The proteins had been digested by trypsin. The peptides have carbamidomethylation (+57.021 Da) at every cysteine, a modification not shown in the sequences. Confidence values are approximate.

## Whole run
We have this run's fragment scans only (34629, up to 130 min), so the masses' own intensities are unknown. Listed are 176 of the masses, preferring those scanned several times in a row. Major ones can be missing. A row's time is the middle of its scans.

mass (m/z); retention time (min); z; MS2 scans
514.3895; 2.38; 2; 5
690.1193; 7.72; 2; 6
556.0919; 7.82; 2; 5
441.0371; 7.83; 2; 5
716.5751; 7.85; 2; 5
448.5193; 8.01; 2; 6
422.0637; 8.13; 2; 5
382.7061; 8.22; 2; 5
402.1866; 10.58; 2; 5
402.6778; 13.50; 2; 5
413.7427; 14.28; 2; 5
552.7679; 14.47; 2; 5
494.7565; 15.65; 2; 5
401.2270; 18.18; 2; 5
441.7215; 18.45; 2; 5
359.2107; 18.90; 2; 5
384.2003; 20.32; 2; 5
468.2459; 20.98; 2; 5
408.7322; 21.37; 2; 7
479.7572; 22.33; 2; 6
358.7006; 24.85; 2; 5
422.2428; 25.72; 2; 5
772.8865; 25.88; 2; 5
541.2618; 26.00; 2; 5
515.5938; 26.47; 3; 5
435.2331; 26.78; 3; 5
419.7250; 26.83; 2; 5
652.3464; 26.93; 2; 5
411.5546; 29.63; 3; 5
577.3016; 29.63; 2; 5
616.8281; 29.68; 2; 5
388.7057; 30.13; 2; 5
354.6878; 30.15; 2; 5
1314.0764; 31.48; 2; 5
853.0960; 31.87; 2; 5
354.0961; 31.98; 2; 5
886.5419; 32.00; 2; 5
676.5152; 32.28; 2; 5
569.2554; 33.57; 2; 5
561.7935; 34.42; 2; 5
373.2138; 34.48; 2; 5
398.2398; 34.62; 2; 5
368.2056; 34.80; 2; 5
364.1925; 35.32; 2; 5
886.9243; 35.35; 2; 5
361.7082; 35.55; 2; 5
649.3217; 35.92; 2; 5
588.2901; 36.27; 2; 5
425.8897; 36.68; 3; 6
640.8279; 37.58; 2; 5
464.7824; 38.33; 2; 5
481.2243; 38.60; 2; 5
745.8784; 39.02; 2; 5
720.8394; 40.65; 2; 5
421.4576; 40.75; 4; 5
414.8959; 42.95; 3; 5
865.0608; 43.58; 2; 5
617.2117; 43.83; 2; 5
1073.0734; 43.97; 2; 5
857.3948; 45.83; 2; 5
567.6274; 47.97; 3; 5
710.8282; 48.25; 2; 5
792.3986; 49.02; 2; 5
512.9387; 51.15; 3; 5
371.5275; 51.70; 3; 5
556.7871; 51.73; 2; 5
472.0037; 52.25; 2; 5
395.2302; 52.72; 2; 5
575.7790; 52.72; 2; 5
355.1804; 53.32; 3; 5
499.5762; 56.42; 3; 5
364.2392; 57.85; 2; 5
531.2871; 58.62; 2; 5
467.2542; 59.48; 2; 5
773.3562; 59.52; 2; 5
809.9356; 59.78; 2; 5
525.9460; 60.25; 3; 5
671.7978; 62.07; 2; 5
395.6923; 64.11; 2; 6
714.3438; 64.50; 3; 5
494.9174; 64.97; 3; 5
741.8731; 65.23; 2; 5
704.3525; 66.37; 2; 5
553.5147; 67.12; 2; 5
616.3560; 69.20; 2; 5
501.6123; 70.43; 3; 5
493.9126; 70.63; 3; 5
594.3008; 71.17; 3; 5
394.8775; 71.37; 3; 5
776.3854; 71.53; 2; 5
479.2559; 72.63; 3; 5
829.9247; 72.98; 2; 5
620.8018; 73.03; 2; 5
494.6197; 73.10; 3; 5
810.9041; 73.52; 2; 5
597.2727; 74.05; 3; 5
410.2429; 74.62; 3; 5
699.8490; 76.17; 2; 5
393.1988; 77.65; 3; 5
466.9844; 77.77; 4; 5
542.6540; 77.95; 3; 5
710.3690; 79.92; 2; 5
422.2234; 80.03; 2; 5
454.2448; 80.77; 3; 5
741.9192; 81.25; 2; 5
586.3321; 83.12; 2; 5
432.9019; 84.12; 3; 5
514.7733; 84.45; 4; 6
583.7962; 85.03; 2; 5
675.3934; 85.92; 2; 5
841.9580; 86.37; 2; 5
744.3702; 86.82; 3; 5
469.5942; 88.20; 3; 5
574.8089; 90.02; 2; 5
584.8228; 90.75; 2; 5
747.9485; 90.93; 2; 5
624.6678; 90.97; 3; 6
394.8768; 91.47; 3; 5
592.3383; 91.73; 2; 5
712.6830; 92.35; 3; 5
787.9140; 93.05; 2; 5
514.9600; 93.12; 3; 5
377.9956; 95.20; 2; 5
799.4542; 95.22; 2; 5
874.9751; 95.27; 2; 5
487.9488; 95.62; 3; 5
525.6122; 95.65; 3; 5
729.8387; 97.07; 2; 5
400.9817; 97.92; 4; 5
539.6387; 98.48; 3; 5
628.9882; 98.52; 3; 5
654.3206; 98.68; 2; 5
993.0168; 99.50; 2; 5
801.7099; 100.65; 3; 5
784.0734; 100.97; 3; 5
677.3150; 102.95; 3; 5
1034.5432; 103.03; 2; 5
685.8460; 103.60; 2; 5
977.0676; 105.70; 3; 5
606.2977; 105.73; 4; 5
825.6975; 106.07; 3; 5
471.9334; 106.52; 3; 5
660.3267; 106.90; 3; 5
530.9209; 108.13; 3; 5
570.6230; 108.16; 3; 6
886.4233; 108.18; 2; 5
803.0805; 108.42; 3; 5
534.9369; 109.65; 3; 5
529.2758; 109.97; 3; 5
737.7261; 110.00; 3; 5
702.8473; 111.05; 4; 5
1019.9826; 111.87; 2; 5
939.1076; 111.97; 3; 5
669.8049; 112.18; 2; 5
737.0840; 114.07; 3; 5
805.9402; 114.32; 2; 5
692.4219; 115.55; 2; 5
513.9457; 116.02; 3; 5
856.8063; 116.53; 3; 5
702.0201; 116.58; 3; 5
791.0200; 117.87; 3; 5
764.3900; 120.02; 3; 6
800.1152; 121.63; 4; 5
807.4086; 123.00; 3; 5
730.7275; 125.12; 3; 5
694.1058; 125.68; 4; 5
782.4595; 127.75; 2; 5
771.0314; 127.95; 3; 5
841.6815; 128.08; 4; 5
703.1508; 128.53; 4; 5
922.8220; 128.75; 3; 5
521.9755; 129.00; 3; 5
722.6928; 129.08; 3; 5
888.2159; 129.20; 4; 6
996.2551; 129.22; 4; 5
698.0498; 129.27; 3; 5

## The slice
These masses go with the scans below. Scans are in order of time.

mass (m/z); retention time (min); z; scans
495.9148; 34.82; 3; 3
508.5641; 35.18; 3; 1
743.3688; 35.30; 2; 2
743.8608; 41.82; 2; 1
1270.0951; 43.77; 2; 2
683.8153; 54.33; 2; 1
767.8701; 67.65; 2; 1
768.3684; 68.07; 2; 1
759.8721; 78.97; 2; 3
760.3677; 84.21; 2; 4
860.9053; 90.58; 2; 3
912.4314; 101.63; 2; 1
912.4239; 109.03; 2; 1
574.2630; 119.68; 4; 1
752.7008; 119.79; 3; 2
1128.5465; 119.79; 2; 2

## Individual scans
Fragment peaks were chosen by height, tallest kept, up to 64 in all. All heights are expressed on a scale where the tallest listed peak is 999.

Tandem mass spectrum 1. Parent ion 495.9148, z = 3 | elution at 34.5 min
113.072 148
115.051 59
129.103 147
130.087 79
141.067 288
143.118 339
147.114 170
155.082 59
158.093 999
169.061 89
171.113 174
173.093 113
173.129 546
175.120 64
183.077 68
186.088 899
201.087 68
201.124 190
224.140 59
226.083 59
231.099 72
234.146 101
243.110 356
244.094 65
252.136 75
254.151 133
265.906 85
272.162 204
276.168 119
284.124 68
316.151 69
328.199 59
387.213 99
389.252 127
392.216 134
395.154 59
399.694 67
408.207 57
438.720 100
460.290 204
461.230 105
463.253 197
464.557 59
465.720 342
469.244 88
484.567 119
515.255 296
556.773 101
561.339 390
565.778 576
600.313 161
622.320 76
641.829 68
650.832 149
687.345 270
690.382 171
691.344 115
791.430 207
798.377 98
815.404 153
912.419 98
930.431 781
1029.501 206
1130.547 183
Fragment assignments: [(129.103, "y1-H2O+"), (130.087, "y1-NH3+"), (143.118, "int. GI-CO"), (147.114, "y1+"), (158.093, "a2+"), (169.061, "b2-NH3+"), (171.113, "int. GI"), (173.129, "int. TV-CO"), (186.088, "b2+"), (201.124, "int. TV"), (226.083, "b3-NH3+"), (234.146, "y2+"), (243.110, "b3+"), (244.094, "int. DQ"), (254.151, "int. GIT-H2O"), (272.162, "int. GIT"), (316.151, "int. TVD"), (392.216, "y4+"), (399.694, "y8-NH3++"), (408.207, "y8++"), (463.253, "y5+"), (465.720, "y9++"), (515.255, "y10++"), (556.773, "y11-H2O++"), (565.778, "y11++"), (600.313, "y6+"), (622.320, "y12++"), (641.829, "y13-H2O++"), (650.832, "y13++"), (687.345, "y7+"), (798.377, "y8-NH3+"), (815.404, "y8+"), (912.419, "y9-H2O+"), (930.431, "y9+"), (1029.501, "y10+"), (1130.547, "y11+")]
Assignment: NAGITVDQSHAGTSK (very high)

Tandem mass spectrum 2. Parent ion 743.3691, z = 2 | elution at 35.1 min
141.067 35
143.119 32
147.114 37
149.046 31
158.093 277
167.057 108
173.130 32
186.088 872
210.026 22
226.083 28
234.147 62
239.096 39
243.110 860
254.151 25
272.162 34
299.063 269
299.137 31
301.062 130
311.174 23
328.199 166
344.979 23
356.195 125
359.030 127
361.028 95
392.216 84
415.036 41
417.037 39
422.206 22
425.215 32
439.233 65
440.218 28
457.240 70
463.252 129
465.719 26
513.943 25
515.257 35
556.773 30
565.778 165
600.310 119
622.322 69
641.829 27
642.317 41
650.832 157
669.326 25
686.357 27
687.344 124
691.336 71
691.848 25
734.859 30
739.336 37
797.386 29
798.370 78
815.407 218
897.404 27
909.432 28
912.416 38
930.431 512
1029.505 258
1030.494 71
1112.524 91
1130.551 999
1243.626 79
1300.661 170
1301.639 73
The same neutral mass as scan 1, in a different charge state. Recurring here: that scan's y9+, y9++, y10+, y10++, y11+, y11++, y12++ and y13++.
Fragment assignments: [(147.114, "y1+"), (158.093, "a2+"), (186.088, "b2+"), (226.083, "b3-NH3+"), (234.147, "y2+"), (243.110, "b3+"), (254.151, "int. GIT-H2O"), (272.162, "int. GIT"), (328.199, "a4+"), (356.195, "b4+"), (392.216, "y4+"), (439.233, "b5-H2O+"), (440.218, "b5-NH3+"), (457.240, "b5+"), (463.252, "y5+"), (465.719, "y9++"), (515.257, "y10++"), (556.773, "y11-H2O++"), (565.778, "y11++"), (600.310, "y6+"), (622.322, "y12++"), (641.829, "y13-H2O++"), (642.317, "y13-NH3++"), (650.832, "y13++"), (669.326, "y7-H2O+"), (686.357, "y14++"), (687.344, "y7+"), (734.859, "precursor-NH3++"), (797.386, "y8-H2O+"), (798.370, "y8-NH3+"), (815.407, "y8+"), (912.416, "y9-H2O+"), (930.431, "y9+"), (1029.505, "y10+"), (1112.524, "y11-H2O+"), (1130.551, "y11+"), (1243.626, "y12+"), (1300.661, "y13+")]
Assignment: NAGITVDQSHAGTSK (very high)

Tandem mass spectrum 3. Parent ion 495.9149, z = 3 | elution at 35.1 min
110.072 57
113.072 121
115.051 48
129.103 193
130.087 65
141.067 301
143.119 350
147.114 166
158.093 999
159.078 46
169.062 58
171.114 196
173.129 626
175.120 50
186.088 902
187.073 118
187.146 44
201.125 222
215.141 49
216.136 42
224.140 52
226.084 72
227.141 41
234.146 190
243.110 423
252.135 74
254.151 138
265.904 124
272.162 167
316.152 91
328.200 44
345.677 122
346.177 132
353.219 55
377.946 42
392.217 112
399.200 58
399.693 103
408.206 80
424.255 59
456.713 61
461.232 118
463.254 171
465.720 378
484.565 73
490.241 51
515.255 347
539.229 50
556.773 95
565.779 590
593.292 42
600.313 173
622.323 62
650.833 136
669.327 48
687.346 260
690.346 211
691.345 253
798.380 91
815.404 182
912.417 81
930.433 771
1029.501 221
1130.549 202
The same precursor as scan 1. Shared peaks include that scan's y9+, y9++, y10+, y10++, y11+, y11++, y12++ and y13++.
Fragment assignments: [(110.072, "imm H"), (129.103, "y1-H2O+"), (130.087, "y1-NH3+"), (141.067, "int. GT-H2O"), (143.119, "int. GI-CO"), (147.114, "y1+"), (158.093, "a2+"), (159.078, "int. GT"), (169.062, "b2-NH3+"), (171.114, "int. GI"), (173.129, "int. TV-CO"), (186.088, "b2+"), (187.146, "int. IT-CO"), (201.125, "int. TV"), (215.141, "int. IT"), (216.136, "y2-H2O+"), (226.084, "b3-NH3+"), (234.146, "y2+"), (243.110, "b3+"), (254.151, "int. GIT-H2O"), (272.162, "int. GIT"), (316.152, "int. TVD"), (392.217, "y4+"), (399.200, "y8-H2O++"), (399.693, "y8-NH3++"), (408.206, "y8++"), (456.713, "y9-H2O++"), (463.254, "y5+"), (465.720, "y9++"), (490.241, "precursor-NH3+++"), (515.255, "y10++"), (556.773, "y11-H2O++"), (565.779, "y11++"), (600.313, "y6+"), (622.323, "y12++"), (650.833, "y13++"), (687.346, "y7+"), (798.380, "y8-NH3+"), (815.404, "y8+"), (912.417, "y9-H2O+"), (930.433, "y9+"), (1029.501, "y10+"), (1130.549, "y11+")]
Assignment: NAGITVDQSHAGTSK (very high)

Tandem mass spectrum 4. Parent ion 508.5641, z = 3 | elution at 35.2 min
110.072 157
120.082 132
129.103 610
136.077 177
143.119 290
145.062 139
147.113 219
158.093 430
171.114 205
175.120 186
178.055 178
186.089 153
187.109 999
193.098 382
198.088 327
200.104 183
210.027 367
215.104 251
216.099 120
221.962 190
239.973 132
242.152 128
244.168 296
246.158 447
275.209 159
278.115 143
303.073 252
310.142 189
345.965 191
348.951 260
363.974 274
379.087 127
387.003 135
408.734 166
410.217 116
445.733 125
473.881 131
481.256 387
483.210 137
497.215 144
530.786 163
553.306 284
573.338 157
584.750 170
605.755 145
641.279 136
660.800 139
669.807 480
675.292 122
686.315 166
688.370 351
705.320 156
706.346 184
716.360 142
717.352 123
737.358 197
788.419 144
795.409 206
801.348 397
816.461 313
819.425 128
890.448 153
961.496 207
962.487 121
Fragment assignments: [(110.072, "imm H"), (129.103, "y1-H2O+"), (147.113, "y1+"), (158.093, "a2+"), (186.089, "b2+"), (584.750, "y11++"), (641.279, "y12++"), (660.800, "y13-H2O++"), (669.807, "y13++"), (705.320, "y14++")]
Assignment: NAGITVDQSHAGTSK with a calcium ion in place of two protons (+37.947 Da) (unlocalised) (low)

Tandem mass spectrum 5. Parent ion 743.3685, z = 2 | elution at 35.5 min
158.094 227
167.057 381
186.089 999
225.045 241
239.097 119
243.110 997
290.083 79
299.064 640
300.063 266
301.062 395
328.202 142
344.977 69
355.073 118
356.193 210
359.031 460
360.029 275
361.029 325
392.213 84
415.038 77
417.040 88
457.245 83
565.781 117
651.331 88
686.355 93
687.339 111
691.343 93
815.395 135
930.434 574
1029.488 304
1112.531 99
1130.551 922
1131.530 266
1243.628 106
Same neutral mass as scan 1, in a different charge state. The peaks in common include scan 1's b3+, y4+, y7+, y8+, y9+, y10+, y11+ and y11++.
Fragment assignments: [(158.094, "a2+"), (186.089, "b2+"), (243.110, "b3+"), (328.202, "a4+"), (356.193, "b4+"), (392.213, "y4+"), (457.245, "b5+"), (565.781, "y11++"), (686.355, "y14++"), (687.339, "y7+"), (815.395, "y8+"), (930.434, "y9+"), (1029.488, "y10+"), (1112.531, "y11-H2O+"), (1130.551, "y11+"), (1243.628, "y12+")]
Assignment: NAGITVDQSHAGTSK (very high)

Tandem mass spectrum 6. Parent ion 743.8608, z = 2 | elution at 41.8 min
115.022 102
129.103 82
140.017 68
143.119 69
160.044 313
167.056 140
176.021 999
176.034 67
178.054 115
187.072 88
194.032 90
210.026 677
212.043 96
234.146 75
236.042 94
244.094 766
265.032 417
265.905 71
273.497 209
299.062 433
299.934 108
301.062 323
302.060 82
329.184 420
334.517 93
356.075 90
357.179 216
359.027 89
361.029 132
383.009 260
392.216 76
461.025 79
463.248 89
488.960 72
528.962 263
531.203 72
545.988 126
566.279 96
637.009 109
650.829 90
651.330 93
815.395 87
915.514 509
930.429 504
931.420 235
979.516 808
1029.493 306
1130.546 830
Against scan 2, this peptide measures about 0.98 Da heavier. Shared peaks include that scan's y2+, y4+, y5+, y8+, y9+, y10+, y11+ and y13++. Shifted by that mass: scan 2's b2+ to 187.072, b3+ to 244.094, b4+ to 357.179.
Fragment assignments: [(129.103, "y1-H2O+"), (187.072, "b2+"), (234.146, "y2+"), (244.094, "b3+"), (329.184, "a4+"), (357.179, "b4+"), (392.216, "y4+"), (463.248, "y5+"), (650.829, "y13++"), (651.330, "y13++ 13C"), (815.395, "y8+"), (930.429, "y9+"), (1029.493, "y10+"), (1130.546, "y11+")]
Assignment: N[+0.9840]AGITVDQSHAGTSK (high)

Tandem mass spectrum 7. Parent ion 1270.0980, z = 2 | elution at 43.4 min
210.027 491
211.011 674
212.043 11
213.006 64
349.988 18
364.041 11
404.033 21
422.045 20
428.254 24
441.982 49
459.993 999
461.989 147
Fragment assignments: no assignments
Assignment: unidentified

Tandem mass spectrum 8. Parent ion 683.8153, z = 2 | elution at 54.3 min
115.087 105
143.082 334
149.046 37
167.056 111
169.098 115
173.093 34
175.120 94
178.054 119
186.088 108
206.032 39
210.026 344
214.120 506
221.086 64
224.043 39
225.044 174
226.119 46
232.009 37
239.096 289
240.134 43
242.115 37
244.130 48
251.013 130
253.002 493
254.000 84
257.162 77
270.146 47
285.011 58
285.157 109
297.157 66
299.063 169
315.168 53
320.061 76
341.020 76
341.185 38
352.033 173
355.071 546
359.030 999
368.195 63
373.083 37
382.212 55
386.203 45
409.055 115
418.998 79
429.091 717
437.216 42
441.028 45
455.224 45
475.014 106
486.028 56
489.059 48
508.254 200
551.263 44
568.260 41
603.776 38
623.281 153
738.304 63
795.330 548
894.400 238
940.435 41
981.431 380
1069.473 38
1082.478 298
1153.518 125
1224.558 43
Fragment assignments: [(115.087, "a2+"), (143.082, "b2+"), (175.120, "y1+"), (214.120, "b3+"), (226.119, "int. AAT-H2O"), (244.130, "int. AAT"), (257.162, "a4+"), (285.157, "b4+"), (315.168, "int. AAAT"), (368.195, "b5-H2O+"), (386.203, "b5+"), (455.224, "b6-H2O+"), (508.254, "y4+"), (568.260, "y11-H2O++"), (603.776, "y12-H2O++"), (623.281, "y5+"), (738.304, "y6+"), (795.330, "y7+"), (894.400, "y8+"), (981.431, "y9+"), (1082.478, "y10+"), (1153.518, "y11+"), (1224.558, "y12+")]
Assignment: AAAATSVGDDGFER (very high)

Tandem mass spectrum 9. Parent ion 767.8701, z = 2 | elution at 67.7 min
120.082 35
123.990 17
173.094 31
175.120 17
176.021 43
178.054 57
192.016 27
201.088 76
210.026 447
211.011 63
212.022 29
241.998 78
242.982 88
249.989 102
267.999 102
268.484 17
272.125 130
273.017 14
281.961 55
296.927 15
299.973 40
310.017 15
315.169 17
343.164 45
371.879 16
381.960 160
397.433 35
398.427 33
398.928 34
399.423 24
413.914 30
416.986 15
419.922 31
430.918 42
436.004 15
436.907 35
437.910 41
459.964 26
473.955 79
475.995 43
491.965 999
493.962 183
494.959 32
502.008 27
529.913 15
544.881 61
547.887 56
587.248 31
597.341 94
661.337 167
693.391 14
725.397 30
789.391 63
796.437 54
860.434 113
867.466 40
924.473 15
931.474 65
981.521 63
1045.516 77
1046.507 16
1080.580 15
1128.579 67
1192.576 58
Fragment assignments: [(120.082, "imm F"), (173.094, "a2+"), (175.120, "y1+"), (201.088, "b2+"), (272.125, "b3+"), (315.169, "a4+"), (343.164, "b4+"), (587.248, "b6-NH3+"), (597.341, "y5-CH4SO+"), (661.337, "y5+"), (725.397, "y6-CH4SO+"), (789.391, "y6+"), (796.437, "y7-CH4SO+"), (860.434, "y7+"), (931.474, "y8+"), (981.521, "y9-CH4SO+"), (1045.516, "y9+"), (1128.579, "y10-CH4SO+"), (1192.576, "y10+")]
Assignment: AEAAFNAAQPELM[+15.9949]R (very high)

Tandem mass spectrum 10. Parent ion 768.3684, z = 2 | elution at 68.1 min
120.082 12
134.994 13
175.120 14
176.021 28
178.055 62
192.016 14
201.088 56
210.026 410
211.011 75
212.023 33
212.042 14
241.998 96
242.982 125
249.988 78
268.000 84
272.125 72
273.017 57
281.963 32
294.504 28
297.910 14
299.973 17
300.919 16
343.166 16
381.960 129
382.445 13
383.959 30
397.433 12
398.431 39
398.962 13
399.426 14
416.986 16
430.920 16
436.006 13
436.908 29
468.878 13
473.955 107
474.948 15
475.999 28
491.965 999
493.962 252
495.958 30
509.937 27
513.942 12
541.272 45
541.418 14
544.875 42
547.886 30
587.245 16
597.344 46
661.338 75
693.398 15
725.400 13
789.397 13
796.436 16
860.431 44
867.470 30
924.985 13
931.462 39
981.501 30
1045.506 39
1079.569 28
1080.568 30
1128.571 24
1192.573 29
Fragment assignments: [(120.082, "imm F"), (175.120, "y1+"), (201.088, "b2+"), (272.125, "b3+"), (343.166, "b4+"), (587.245, "b6-NH3+"), (661.338, "y5+"), (725.400, "y6-CH4SO+"), (789.397, "y6+"), (796.436, "y7-CH4SO+"), (860.431, "y7+"), (867.470, "y8-CH4SO+"), (931.462, "y8+"), (1045.506, "y9+"), (1192.573, "y10+")]
Assignment: AEAAFNAAQPELM[+15.9949]R picked at isotope +1 (high)

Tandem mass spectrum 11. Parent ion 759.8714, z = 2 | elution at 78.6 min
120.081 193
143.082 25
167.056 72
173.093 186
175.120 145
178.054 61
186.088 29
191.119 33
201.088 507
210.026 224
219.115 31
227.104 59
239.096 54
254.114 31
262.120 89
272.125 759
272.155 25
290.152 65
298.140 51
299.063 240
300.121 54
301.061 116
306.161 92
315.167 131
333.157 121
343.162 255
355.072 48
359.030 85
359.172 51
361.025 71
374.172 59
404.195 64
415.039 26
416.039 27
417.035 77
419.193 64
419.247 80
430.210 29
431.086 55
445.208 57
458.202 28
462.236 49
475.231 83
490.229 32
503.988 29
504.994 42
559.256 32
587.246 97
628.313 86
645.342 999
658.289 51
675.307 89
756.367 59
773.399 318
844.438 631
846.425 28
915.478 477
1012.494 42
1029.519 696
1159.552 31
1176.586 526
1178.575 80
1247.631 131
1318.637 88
Relative to scan 9, this peptide measures about 16.00 Da lighter. Shared peaks include that scan's b2+, b3+, b4+ and y1+. Shifted by that mass: scan 9's y5+ to 645.342, y6+ to 773.399, y7+ to 844.438, y8+ to 915.478, y9+ to 1029.519.
Fragment assignments: [(120.081, "imm F"), (143.082, "int. AA"), (173.093, "a2+"), (175.120, "y1+"), (186.088, "int. NA"), (191.119, "int. AF-CO"), (201.088, "b2+"), (219.115, "int. AF"), (227.104, "int. PE"), (254.114, "b3-H2O+"), (262.120, "int. FN"), (272.125, "b3+"), (290.152, "int. AAF"), (306.161, "y2+"), (315.167, "a4+"), (333.157, "int. AFN"), (343.162, "b4+"), (404.195, "int. AAFN"), (419.193, "int. EAAF"), (419.247, "y3+"), (462.236, "a5+"), (490.229, "b5+"), (587.246, "b6-NH3+"), (628.313, "y5-NH3+"), (645.342, "y5+"), (658.289, "b7-NH3+"), (675.307, "b7+"), (756.367, "y6-NH3+"), (773.399, "y6+"), (844.438, "y7+"), (915.478, "y8+"), (1012.494, "y9-NH3+"), (1029.519, "y9+"), (1159.552, "y10-NH3+"), (1176.586, "y10+"), (1247.631, "y11+")]
Assignment: AEAAFNAAQPELMR (very high)

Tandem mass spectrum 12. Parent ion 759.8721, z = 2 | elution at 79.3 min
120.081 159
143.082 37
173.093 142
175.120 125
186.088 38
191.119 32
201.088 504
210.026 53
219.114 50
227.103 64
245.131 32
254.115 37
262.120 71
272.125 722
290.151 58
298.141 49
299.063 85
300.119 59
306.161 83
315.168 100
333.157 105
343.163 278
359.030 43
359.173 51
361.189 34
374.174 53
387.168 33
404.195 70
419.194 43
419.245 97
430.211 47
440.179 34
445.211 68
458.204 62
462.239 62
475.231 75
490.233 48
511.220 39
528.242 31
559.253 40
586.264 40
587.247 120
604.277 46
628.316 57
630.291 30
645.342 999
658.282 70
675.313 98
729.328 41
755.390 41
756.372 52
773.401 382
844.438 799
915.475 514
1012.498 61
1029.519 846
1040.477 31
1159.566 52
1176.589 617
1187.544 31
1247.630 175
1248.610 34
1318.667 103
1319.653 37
Same precursor as scan 11. Recurring here: scan 11's y3+, y5+, y6+, y7+, y8+, y9+, y10+ and y11+.
Fragment assignments: [(120.081, "imm F"), (143.082, "int. AA"), (173.093, "a2+"), (175.120, "y1+"), (186.088, "int. NA"), (191.119, "int. AF-CO"), (201.088, "b2+"), (219.114, "int. AF"), (227.103, "int. PE"), (245.131, "int. LM"), (254.115, "b3-H2O+"), (262.120, "int. FN"), (272.125, "b3+"), (290.151, "int. AAF"), (306.161, "y2+"), (315.168, "a4+"), (333.157, "int. AFN"), (343.163, "b4+"), (374.174, "int. ELM"), (404.195, "int. AAFN"), (419.194, "int. EAAF"), (419.245, "y3+"), (462.239, "a5+"), (490.233, "b5+"), (586.264, "b6-H2O+"), (587.247, "b6-NH3+"), (604.277, "b6+"), (628.316, "y5-NH3+"), (645.342, "y5+"), (658.282, "b7-NH3+"), (675.313, "b7+"), (729.328, "b8-NH3+"), (755.390, "y6-H2O+"), (756.372, "y6-NH3+"), (773.401, "y6+"), (844.438, "y7+"), (915.475, "y8+"), (1012.498, "y9-NH3+"), (1029.519, "y9+"), (1159.566, "y10-NH3+"), (1176.589, "y10+"), (1247.630, "y11+"), (1318.667, "y12+")]
Assignment: AEAAFNAAQPELMR (very high)

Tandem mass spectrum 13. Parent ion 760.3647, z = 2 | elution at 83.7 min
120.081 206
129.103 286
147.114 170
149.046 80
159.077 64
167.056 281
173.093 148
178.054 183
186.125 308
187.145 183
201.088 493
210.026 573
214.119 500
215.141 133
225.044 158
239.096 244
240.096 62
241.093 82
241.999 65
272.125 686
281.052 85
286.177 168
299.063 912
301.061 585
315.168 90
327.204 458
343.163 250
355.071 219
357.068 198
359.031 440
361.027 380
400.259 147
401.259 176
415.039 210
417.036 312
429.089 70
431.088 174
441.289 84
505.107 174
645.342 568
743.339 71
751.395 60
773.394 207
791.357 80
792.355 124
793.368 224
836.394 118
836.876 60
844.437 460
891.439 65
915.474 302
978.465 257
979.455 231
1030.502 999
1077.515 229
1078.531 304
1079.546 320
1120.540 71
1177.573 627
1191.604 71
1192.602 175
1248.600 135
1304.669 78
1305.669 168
Relative to scan 12, the neutral mass is about 0.99 Da heavier. The peaks in common include that scan's b2+, b3+, b4+, y5+, y6+, y7+ and y8+. Moved by the same mass: scan 12's y9+ to 1030.502, y10+ to 1177.573, y11+ to 1248.600.
Fragment assignments: [(120.081, "imm F"), (173.093, "a2+"), (201.088, "b2+"), (272.125, "b3+"), (315.168, "a4+"), (343.163, "b4+"), (645.342, "y5+"), (773.394, "y6+"), (844.437, "y7+"), (915.474, "y8+"), (1030.502, "y9+"), (1177.573, "y10+"), (1248.600, "y11+")]
Assignment: AEAAFN[+0.9840]AAQPELMR (very high)

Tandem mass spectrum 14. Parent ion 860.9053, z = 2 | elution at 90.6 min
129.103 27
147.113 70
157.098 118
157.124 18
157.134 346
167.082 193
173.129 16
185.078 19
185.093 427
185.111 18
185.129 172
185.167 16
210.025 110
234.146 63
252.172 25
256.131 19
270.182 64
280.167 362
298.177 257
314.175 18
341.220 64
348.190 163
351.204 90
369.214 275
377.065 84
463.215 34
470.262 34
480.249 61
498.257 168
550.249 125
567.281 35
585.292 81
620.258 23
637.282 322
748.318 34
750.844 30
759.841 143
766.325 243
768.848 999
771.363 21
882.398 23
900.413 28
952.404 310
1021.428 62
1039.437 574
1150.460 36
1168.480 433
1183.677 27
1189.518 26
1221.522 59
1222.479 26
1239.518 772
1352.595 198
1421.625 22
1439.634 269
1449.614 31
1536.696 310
Fragment assignments: [(129.103, "y1-H2O+"), (147.113, "y1+"), (157.098, "int. PS-CO"), (157.134, "a2+"), (167.082, "int. PS-H2O"), (185.093, "int. PS"), (185.129, "b2+"), (234.146, "y2+"), (280.167, "int. IPS-H2O"), (298.177, "int. IPS"), (314.175, "int. IAE"), (341.220, "a4+"), (348.190, "y3+"), (351.204, "b4-H2O+"), (369.214, "b4+"), (463.215, "y4+"), (498.257, "int. PSIAE"), (550.249, "y5+"), (585.292, "int. PSIAES"), (620.258, "y11++"), (637.282, "y6+"), (748.318, "y7-H2O+"), (759.841, "y14-H2O++"), (766.325, "y7+"), (768.848, "y14++"), (952.404, "y8+"), (1021.428, "y9-H2O+"), (1039.437, "y9+"), (1150.460, "y10-H2O+"), (1168.480, "y10+"), (1239.518, "y11+"), (1352.595, "y12+"), (1421.625, "y13-H2O+"), (1439.634, "y13+"), (1536.696, "y14+")]
Assignment: AIPSIAESWESSDNSK (very high)

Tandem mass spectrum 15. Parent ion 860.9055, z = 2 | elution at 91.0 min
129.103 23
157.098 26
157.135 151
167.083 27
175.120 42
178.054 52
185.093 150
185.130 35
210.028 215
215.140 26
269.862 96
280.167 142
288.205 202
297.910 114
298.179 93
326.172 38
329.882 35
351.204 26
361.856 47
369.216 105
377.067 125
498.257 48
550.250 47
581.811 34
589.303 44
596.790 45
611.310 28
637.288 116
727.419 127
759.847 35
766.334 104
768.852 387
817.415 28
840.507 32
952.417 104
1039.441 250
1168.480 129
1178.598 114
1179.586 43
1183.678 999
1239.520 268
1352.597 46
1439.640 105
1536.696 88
The same precursor as scan 14 and at about the same time. The peaks in common include scan 14's y8+, y9+, y10+, y11+, y12+, y13+, y14+ and y14++.
Fragment assignments: [(129.103, "y1-H2O+"), (157.135, "a2+"), (185.130, "b2+"), (280.167, "int. IPS-H2O"), (298.179, "int. IPS"), (351.204, "b4-H2O+"), (369.216, "b4+"), (498.257, "int. PSIAE"), (550.250, "y5+"), (637.288, "y6+"), (759.847, "y14-H2O++"), (766.334, "y7+"), (768.852, "y14++"), (952.417, "y8+"), (1039.441, "y9+"), (1168.480, "y10+"), (1239.520, "y11+"), (1352.597, "y12+"), (1439.640, "y13+"), (1536.696, "y14+")]
Assignment: AIPSIAESWESSDNSK (very high)

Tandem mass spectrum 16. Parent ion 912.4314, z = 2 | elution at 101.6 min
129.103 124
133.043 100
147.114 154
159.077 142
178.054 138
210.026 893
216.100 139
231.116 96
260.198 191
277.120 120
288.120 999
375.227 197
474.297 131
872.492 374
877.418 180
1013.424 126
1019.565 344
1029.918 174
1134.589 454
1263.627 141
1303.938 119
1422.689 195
Fragment assignments: [(129.103, "y1-H2O+"), (133.043, "imm C(cam)"), (147.114, "y1+"), (159.077, "b2+"), (260.198, "y2+"), (288.120, "b3+"), (375.227, "y3+"), (474.297, "y4+"), (872.492, "y9+"), (1019.565, "y10+"), (1134.589, "y11+"), (1422.689, "y13+")]
Assignment: TGELCQDFGNGGIVDLK picked at isotope +1 (low); alternatively TGELCQ[+0.9840]DFGNGGIVDLK (very low)
The 1 Da shift has two readings: isotope or deamidation.

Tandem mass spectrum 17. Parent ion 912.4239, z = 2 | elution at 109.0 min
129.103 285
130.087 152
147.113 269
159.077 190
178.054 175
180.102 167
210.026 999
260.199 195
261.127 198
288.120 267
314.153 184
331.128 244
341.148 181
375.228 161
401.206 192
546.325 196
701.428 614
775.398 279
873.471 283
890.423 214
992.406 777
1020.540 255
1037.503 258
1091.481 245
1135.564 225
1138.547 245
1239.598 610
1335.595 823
Fragment assignments: [(129.103, "y1-H2O+"), (130.087, "y1-NH3+"), (147.113, "y1+"), (159.077, "b2+"), (260.199, "y2+"), (288.120, "b3+"), (375.228, "y3+"), (401.206, "b4+"), (701.428, "y7+"), (873.471, "y9+"), (1020.540, "y10+"), (1135.564, "y11+")]
Assignment: TGELCQDFGN[+0.9840]GGIVDLK (very high)

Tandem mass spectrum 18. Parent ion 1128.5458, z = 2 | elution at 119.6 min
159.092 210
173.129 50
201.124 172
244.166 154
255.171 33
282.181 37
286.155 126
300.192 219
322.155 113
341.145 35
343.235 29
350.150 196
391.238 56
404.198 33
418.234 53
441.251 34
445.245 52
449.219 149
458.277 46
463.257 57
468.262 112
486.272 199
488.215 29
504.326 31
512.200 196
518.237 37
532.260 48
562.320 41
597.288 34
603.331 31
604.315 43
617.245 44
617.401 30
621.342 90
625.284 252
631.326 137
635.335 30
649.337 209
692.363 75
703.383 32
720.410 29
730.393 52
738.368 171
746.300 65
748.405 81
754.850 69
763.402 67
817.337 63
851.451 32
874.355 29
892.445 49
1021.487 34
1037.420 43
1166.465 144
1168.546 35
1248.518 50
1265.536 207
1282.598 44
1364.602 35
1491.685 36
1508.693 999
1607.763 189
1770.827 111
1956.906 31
Fragment assignments: [(159.092, "imm W"), (173.129, "a2+"), (201.124, "b2+"), (244.166, "y2+"), (282.181, "b3-H2O+"), (286.155, "int. VW"), (300.192, "b3+"), (322.155, "int. WY-CO"), (341.145, "int. PEN"), (343.235, "y3+"), (350.150, "int. WY"), (449.219, "int. VWY"), (458.277, "a4+"), (468.262, "b4-H2O+"), (486.272, "b4+"), (488.215, "int. PENF"), (621.342, "a5+"), (631.326, "b5-H2O+"), (635.335, "y5+"), (649.337, "b5+"), (692.363, "y6+"), (720.410, "a6+"), (730.393, "b6-H2O+"), (746.300, "int. PENFEE"), (748.405, "b6+"), (754.850, "y13++"), (763.402, "y7+"), (892.445, "y8+"), (1021.487, "y9+"), (1168.546, "y10+"), (1282.598, "y11+"), (1508.693, "y13+"), (1607.763, "y14+"), (1770.827, "y15+"), (1956.906, "y16+")]
Assignment: SLVWYVPENFEEAGYEVPK (very high)

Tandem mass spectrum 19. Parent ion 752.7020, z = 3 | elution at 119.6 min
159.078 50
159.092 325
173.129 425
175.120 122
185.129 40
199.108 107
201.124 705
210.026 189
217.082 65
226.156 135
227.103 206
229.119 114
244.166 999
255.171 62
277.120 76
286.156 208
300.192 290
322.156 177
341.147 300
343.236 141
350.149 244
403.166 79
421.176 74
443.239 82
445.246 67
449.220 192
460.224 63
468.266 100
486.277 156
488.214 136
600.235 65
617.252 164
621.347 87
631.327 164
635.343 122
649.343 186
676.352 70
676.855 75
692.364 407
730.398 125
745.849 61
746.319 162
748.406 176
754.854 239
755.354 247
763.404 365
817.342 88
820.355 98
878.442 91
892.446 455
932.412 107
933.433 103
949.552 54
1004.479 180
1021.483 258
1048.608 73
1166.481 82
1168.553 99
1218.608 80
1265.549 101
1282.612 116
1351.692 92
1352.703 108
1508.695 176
The same neutral mass as scan 18, at another charge and at about the same time. The peaks in common include scan 18's y6+, y7+, y8+, y9+, y10+, y11+, y13+ and y13++.
Fragment assignments: [(159.092, "imm W"), (173.129, "a2+"), (199.108, "int. PE-CO"), (201.124, "b2+"), (226.156, "y2-H2O+"), (227.103, "int. PE"), (229.119, "int. EV"), (244.166, "y2+"), (277.120, "int. FE"), (286.156, "int. VW"), (300.192, "b3+"), (322.156, "int. WY-CO"), (341.147, "int. PEN"), (343.236, "y3+"), (350.149, "int. WY"), (421.176, "int. EAGY"), (449.220, "int. VWY"), (468.266, "b4-H2O+"), (486.277, "b4+"), (488.214, "int. PENF"), (621.347, "a5+"), (631.327, "b5-H2O+"), (635.343, "y5+"), (649.343, "b5+"), (692.364, "y6+"), (730.398, "b6-H2O+"), (745.849, "y13-H2O++"), (748.406, "b6+"), (754.854, "y13++"), (755.354, "y13++ 13C"), (763.404, "y7+"), (892.446, "y8+"), (1021.483, "y9+"), (1168.553, "y10+"), (1282.612, "y11+"), (1508.695, "y13+")]
Assignment: SLVWYVPENFEEAGYEVPK (very high)

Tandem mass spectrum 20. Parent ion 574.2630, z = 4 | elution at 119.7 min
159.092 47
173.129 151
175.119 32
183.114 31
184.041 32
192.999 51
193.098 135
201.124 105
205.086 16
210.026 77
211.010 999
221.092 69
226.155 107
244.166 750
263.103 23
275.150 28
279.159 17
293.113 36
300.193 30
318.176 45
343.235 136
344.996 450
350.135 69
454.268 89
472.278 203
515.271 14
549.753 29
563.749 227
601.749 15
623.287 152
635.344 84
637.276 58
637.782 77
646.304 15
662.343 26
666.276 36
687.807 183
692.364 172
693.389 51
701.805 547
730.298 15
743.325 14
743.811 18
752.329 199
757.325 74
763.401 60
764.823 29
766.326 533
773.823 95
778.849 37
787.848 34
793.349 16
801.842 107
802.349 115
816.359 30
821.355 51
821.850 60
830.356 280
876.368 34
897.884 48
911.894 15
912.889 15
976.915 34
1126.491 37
Relative to scan 19, this peptide measures about 37.94 Da heavier. The peaks in common include scan 19's b2+, b3+, y2+, y3+, y5+, y6+ and y7+. Shifted by that mass, divided by the ion's charge: scan 19's y13++ to 773.823.
Fragment assignments: [(159.092, "imm W"), (173.129, "a2+"), (183.114, "b2-H2O+"), (201.124, "b2+"), (226.155, "y2-H2O+"), (244.166, "y2+"), (300.193, "b3+"), (318.176, "y5++"), (343.235, "y3+"), (350.135, "int. GYE"), (454.268, "y4-H2O+"), (472.278, "y4+"), (635.344, "y5+"), (692.364, "y6+"), (763.401, "y7+"), (764.823, "y13-H2O++"), (773.823, "y13++"), (1126.491, "b9+")]
Assignment: SLVWYVPENFEEAGYEVPK + a calcium ion in place of two protons (+37.947 Da) (site open) (high)

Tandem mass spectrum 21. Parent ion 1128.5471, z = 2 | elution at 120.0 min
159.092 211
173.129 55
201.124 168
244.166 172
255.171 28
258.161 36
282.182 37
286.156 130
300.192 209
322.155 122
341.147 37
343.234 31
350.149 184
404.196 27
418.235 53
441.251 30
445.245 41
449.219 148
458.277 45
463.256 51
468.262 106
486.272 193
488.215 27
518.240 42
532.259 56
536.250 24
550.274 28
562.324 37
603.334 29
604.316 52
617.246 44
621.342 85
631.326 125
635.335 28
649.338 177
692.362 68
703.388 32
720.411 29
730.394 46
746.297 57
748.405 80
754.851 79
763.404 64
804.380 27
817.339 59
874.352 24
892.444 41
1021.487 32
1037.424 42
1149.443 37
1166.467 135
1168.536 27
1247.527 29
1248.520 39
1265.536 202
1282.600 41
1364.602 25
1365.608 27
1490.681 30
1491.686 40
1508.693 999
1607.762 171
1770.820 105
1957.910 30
Same precursor as scan 18 and at about the same time. Recurring here: that scan's y7+, y8+, y9+, y11+, y13+, y13++, y14+ and y15+.
Fragment assignments: [(159.092, "imm W"), (173.129, "a2+"), (201.124, "b2+"), (244.166, "y2+"), (258.161, "int. VW-CO"), (282.182, "b3-H2O+"), (286.156, "int. VW"), (300.192, "b3+"), (322.155, "int. WY-CO"), (341.147, "int. PEN"), (343.234, "y3+"), (350.149, "int. WY"), (449.219, "int. VWY"), (458.277, "a4+"), (468.262, "b4-H2O+"), (486.272, "b4+"), (488.215, "int. PENF"), (621.342, "a5+"), (631.326, "b5-H2O+"), (649.338, "b5+"), (692.362, "y6+"), (720.411, "a6+"), (730.394, "b6-H2O+"), (746.297, "int. PENFEE"), (748.405, "b6+"), (754.851, "y13++"), (763.404, "y7+"), (804.380, "y14++"), (892.444, "y8+"), (1021.487, "y9+"), (1282.600, "y11+"), (1490.681, "y13-H2O+"), (1491.686, "y13-H2O+ 13C"), (1508.693, "y13+"), (1607.762, "y14+"), (1770.820, "y15+")]
Assignment: SLVWYVPENFEEAGYEVPK (very high)

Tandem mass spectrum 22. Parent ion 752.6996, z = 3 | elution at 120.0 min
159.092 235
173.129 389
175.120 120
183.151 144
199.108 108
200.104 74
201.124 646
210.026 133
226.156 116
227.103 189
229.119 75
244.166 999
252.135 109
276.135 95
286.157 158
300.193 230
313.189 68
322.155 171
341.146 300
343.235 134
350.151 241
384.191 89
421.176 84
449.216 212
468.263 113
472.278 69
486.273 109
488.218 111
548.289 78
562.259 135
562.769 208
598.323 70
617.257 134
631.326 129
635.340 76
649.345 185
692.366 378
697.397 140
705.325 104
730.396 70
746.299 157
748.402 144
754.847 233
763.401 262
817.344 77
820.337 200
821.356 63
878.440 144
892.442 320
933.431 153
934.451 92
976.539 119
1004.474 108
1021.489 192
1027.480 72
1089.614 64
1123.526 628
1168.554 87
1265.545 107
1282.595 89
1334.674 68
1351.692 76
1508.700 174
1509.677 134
The same neutral mass as scan 18, at another charge and at about the same time. The peaks in common include that scan's y6+, y7+, y8+, y9+, y10+, y11+, y13+ and y13++.
Fragment assignments: [(159.092, "imm W"), (173.129, "a2+"), (199.108, "int. PE-CO"), (201.124, "b2+"), (226.156, "y2-H2O+"), (227.103, "int. PE"), (229.119, "int. EV"), (244.166, "y2+"), (286.157, "int. VW"), (300.193, "b3+"), (322.155, "int. WY-CO"), (341.146, "int. PEN"), (343.235, "y3+"), (350.151, "int. WY"), (421.176, "int. EAGY"), (449.216, "int. VWY"), (468.263, "b4-H2O+"), (472.278, "y4+"), (486.273, "b4+"), (488.218, "int. PENF"), (548.289, "int. VWYV"), (617.257, "int. PENFE"), (631.326, "b5-H2O+"), (635.340, "y5+"), (692.366, "y6+"), (730.396, "b6-H2O+"), (746.299, "int. PENFEE"), (748.402, "b6+"), (754.847, "y13++"), (763.401, "y7+"), (892.442, "y8+"), (1021.489, "y9+"), (1168.554, "y10+"), (1282.595, "y11+"), (1508.700, "y13+")]
Assignment: SLVWYVPENFEEAGYEVPK (very high)

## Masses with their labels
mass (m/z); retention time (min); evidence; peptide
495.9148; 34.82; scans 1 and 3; NAGITVDQSHAGTSK
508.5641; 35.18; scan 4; NAGITVDQSHAGTSK and a calcium ion in place of two protons (+37.947 Da), position not fixed by the fragments (only a guess)
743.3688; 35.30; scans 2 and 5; NAGITVDQSHAGTSK
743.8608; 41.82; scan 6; N[+0.9840]AGITVDQSHAGTSK
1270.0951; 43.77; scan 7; not assigned
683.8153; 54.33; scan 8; AAAATSVGDDGFER
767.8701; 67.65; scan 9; AEAAFNAAQPELM[+15.9949]R
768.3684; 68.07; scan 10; AEAAFNAAQPELM[+15.9949]R picked at isotope +1
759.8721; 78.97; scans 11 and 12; AEAAFNAAQPELMR
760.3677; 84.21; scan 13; AEAAFN[+0.9840]AAQPELMR
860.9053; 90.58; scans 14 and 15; AIPSIAESWESSDNSK
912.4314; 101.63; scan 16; TGELCQDFGNGGIVDLK picked at isotope +1 (uncertain)
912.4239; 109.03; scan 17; TGELCQDFGN[+0.9840]GGIVDLK
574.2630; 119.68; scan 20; SLVWYVPENFEEAGYEVPK, carrying a calcium ion in place of two protons (+37.947 Da) at an undetermined site
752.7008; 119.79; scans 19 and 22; SLVWYVPENFEEAGYEVPK
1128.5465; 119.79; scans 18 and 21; SLVWYVPENFEEAGYEVPK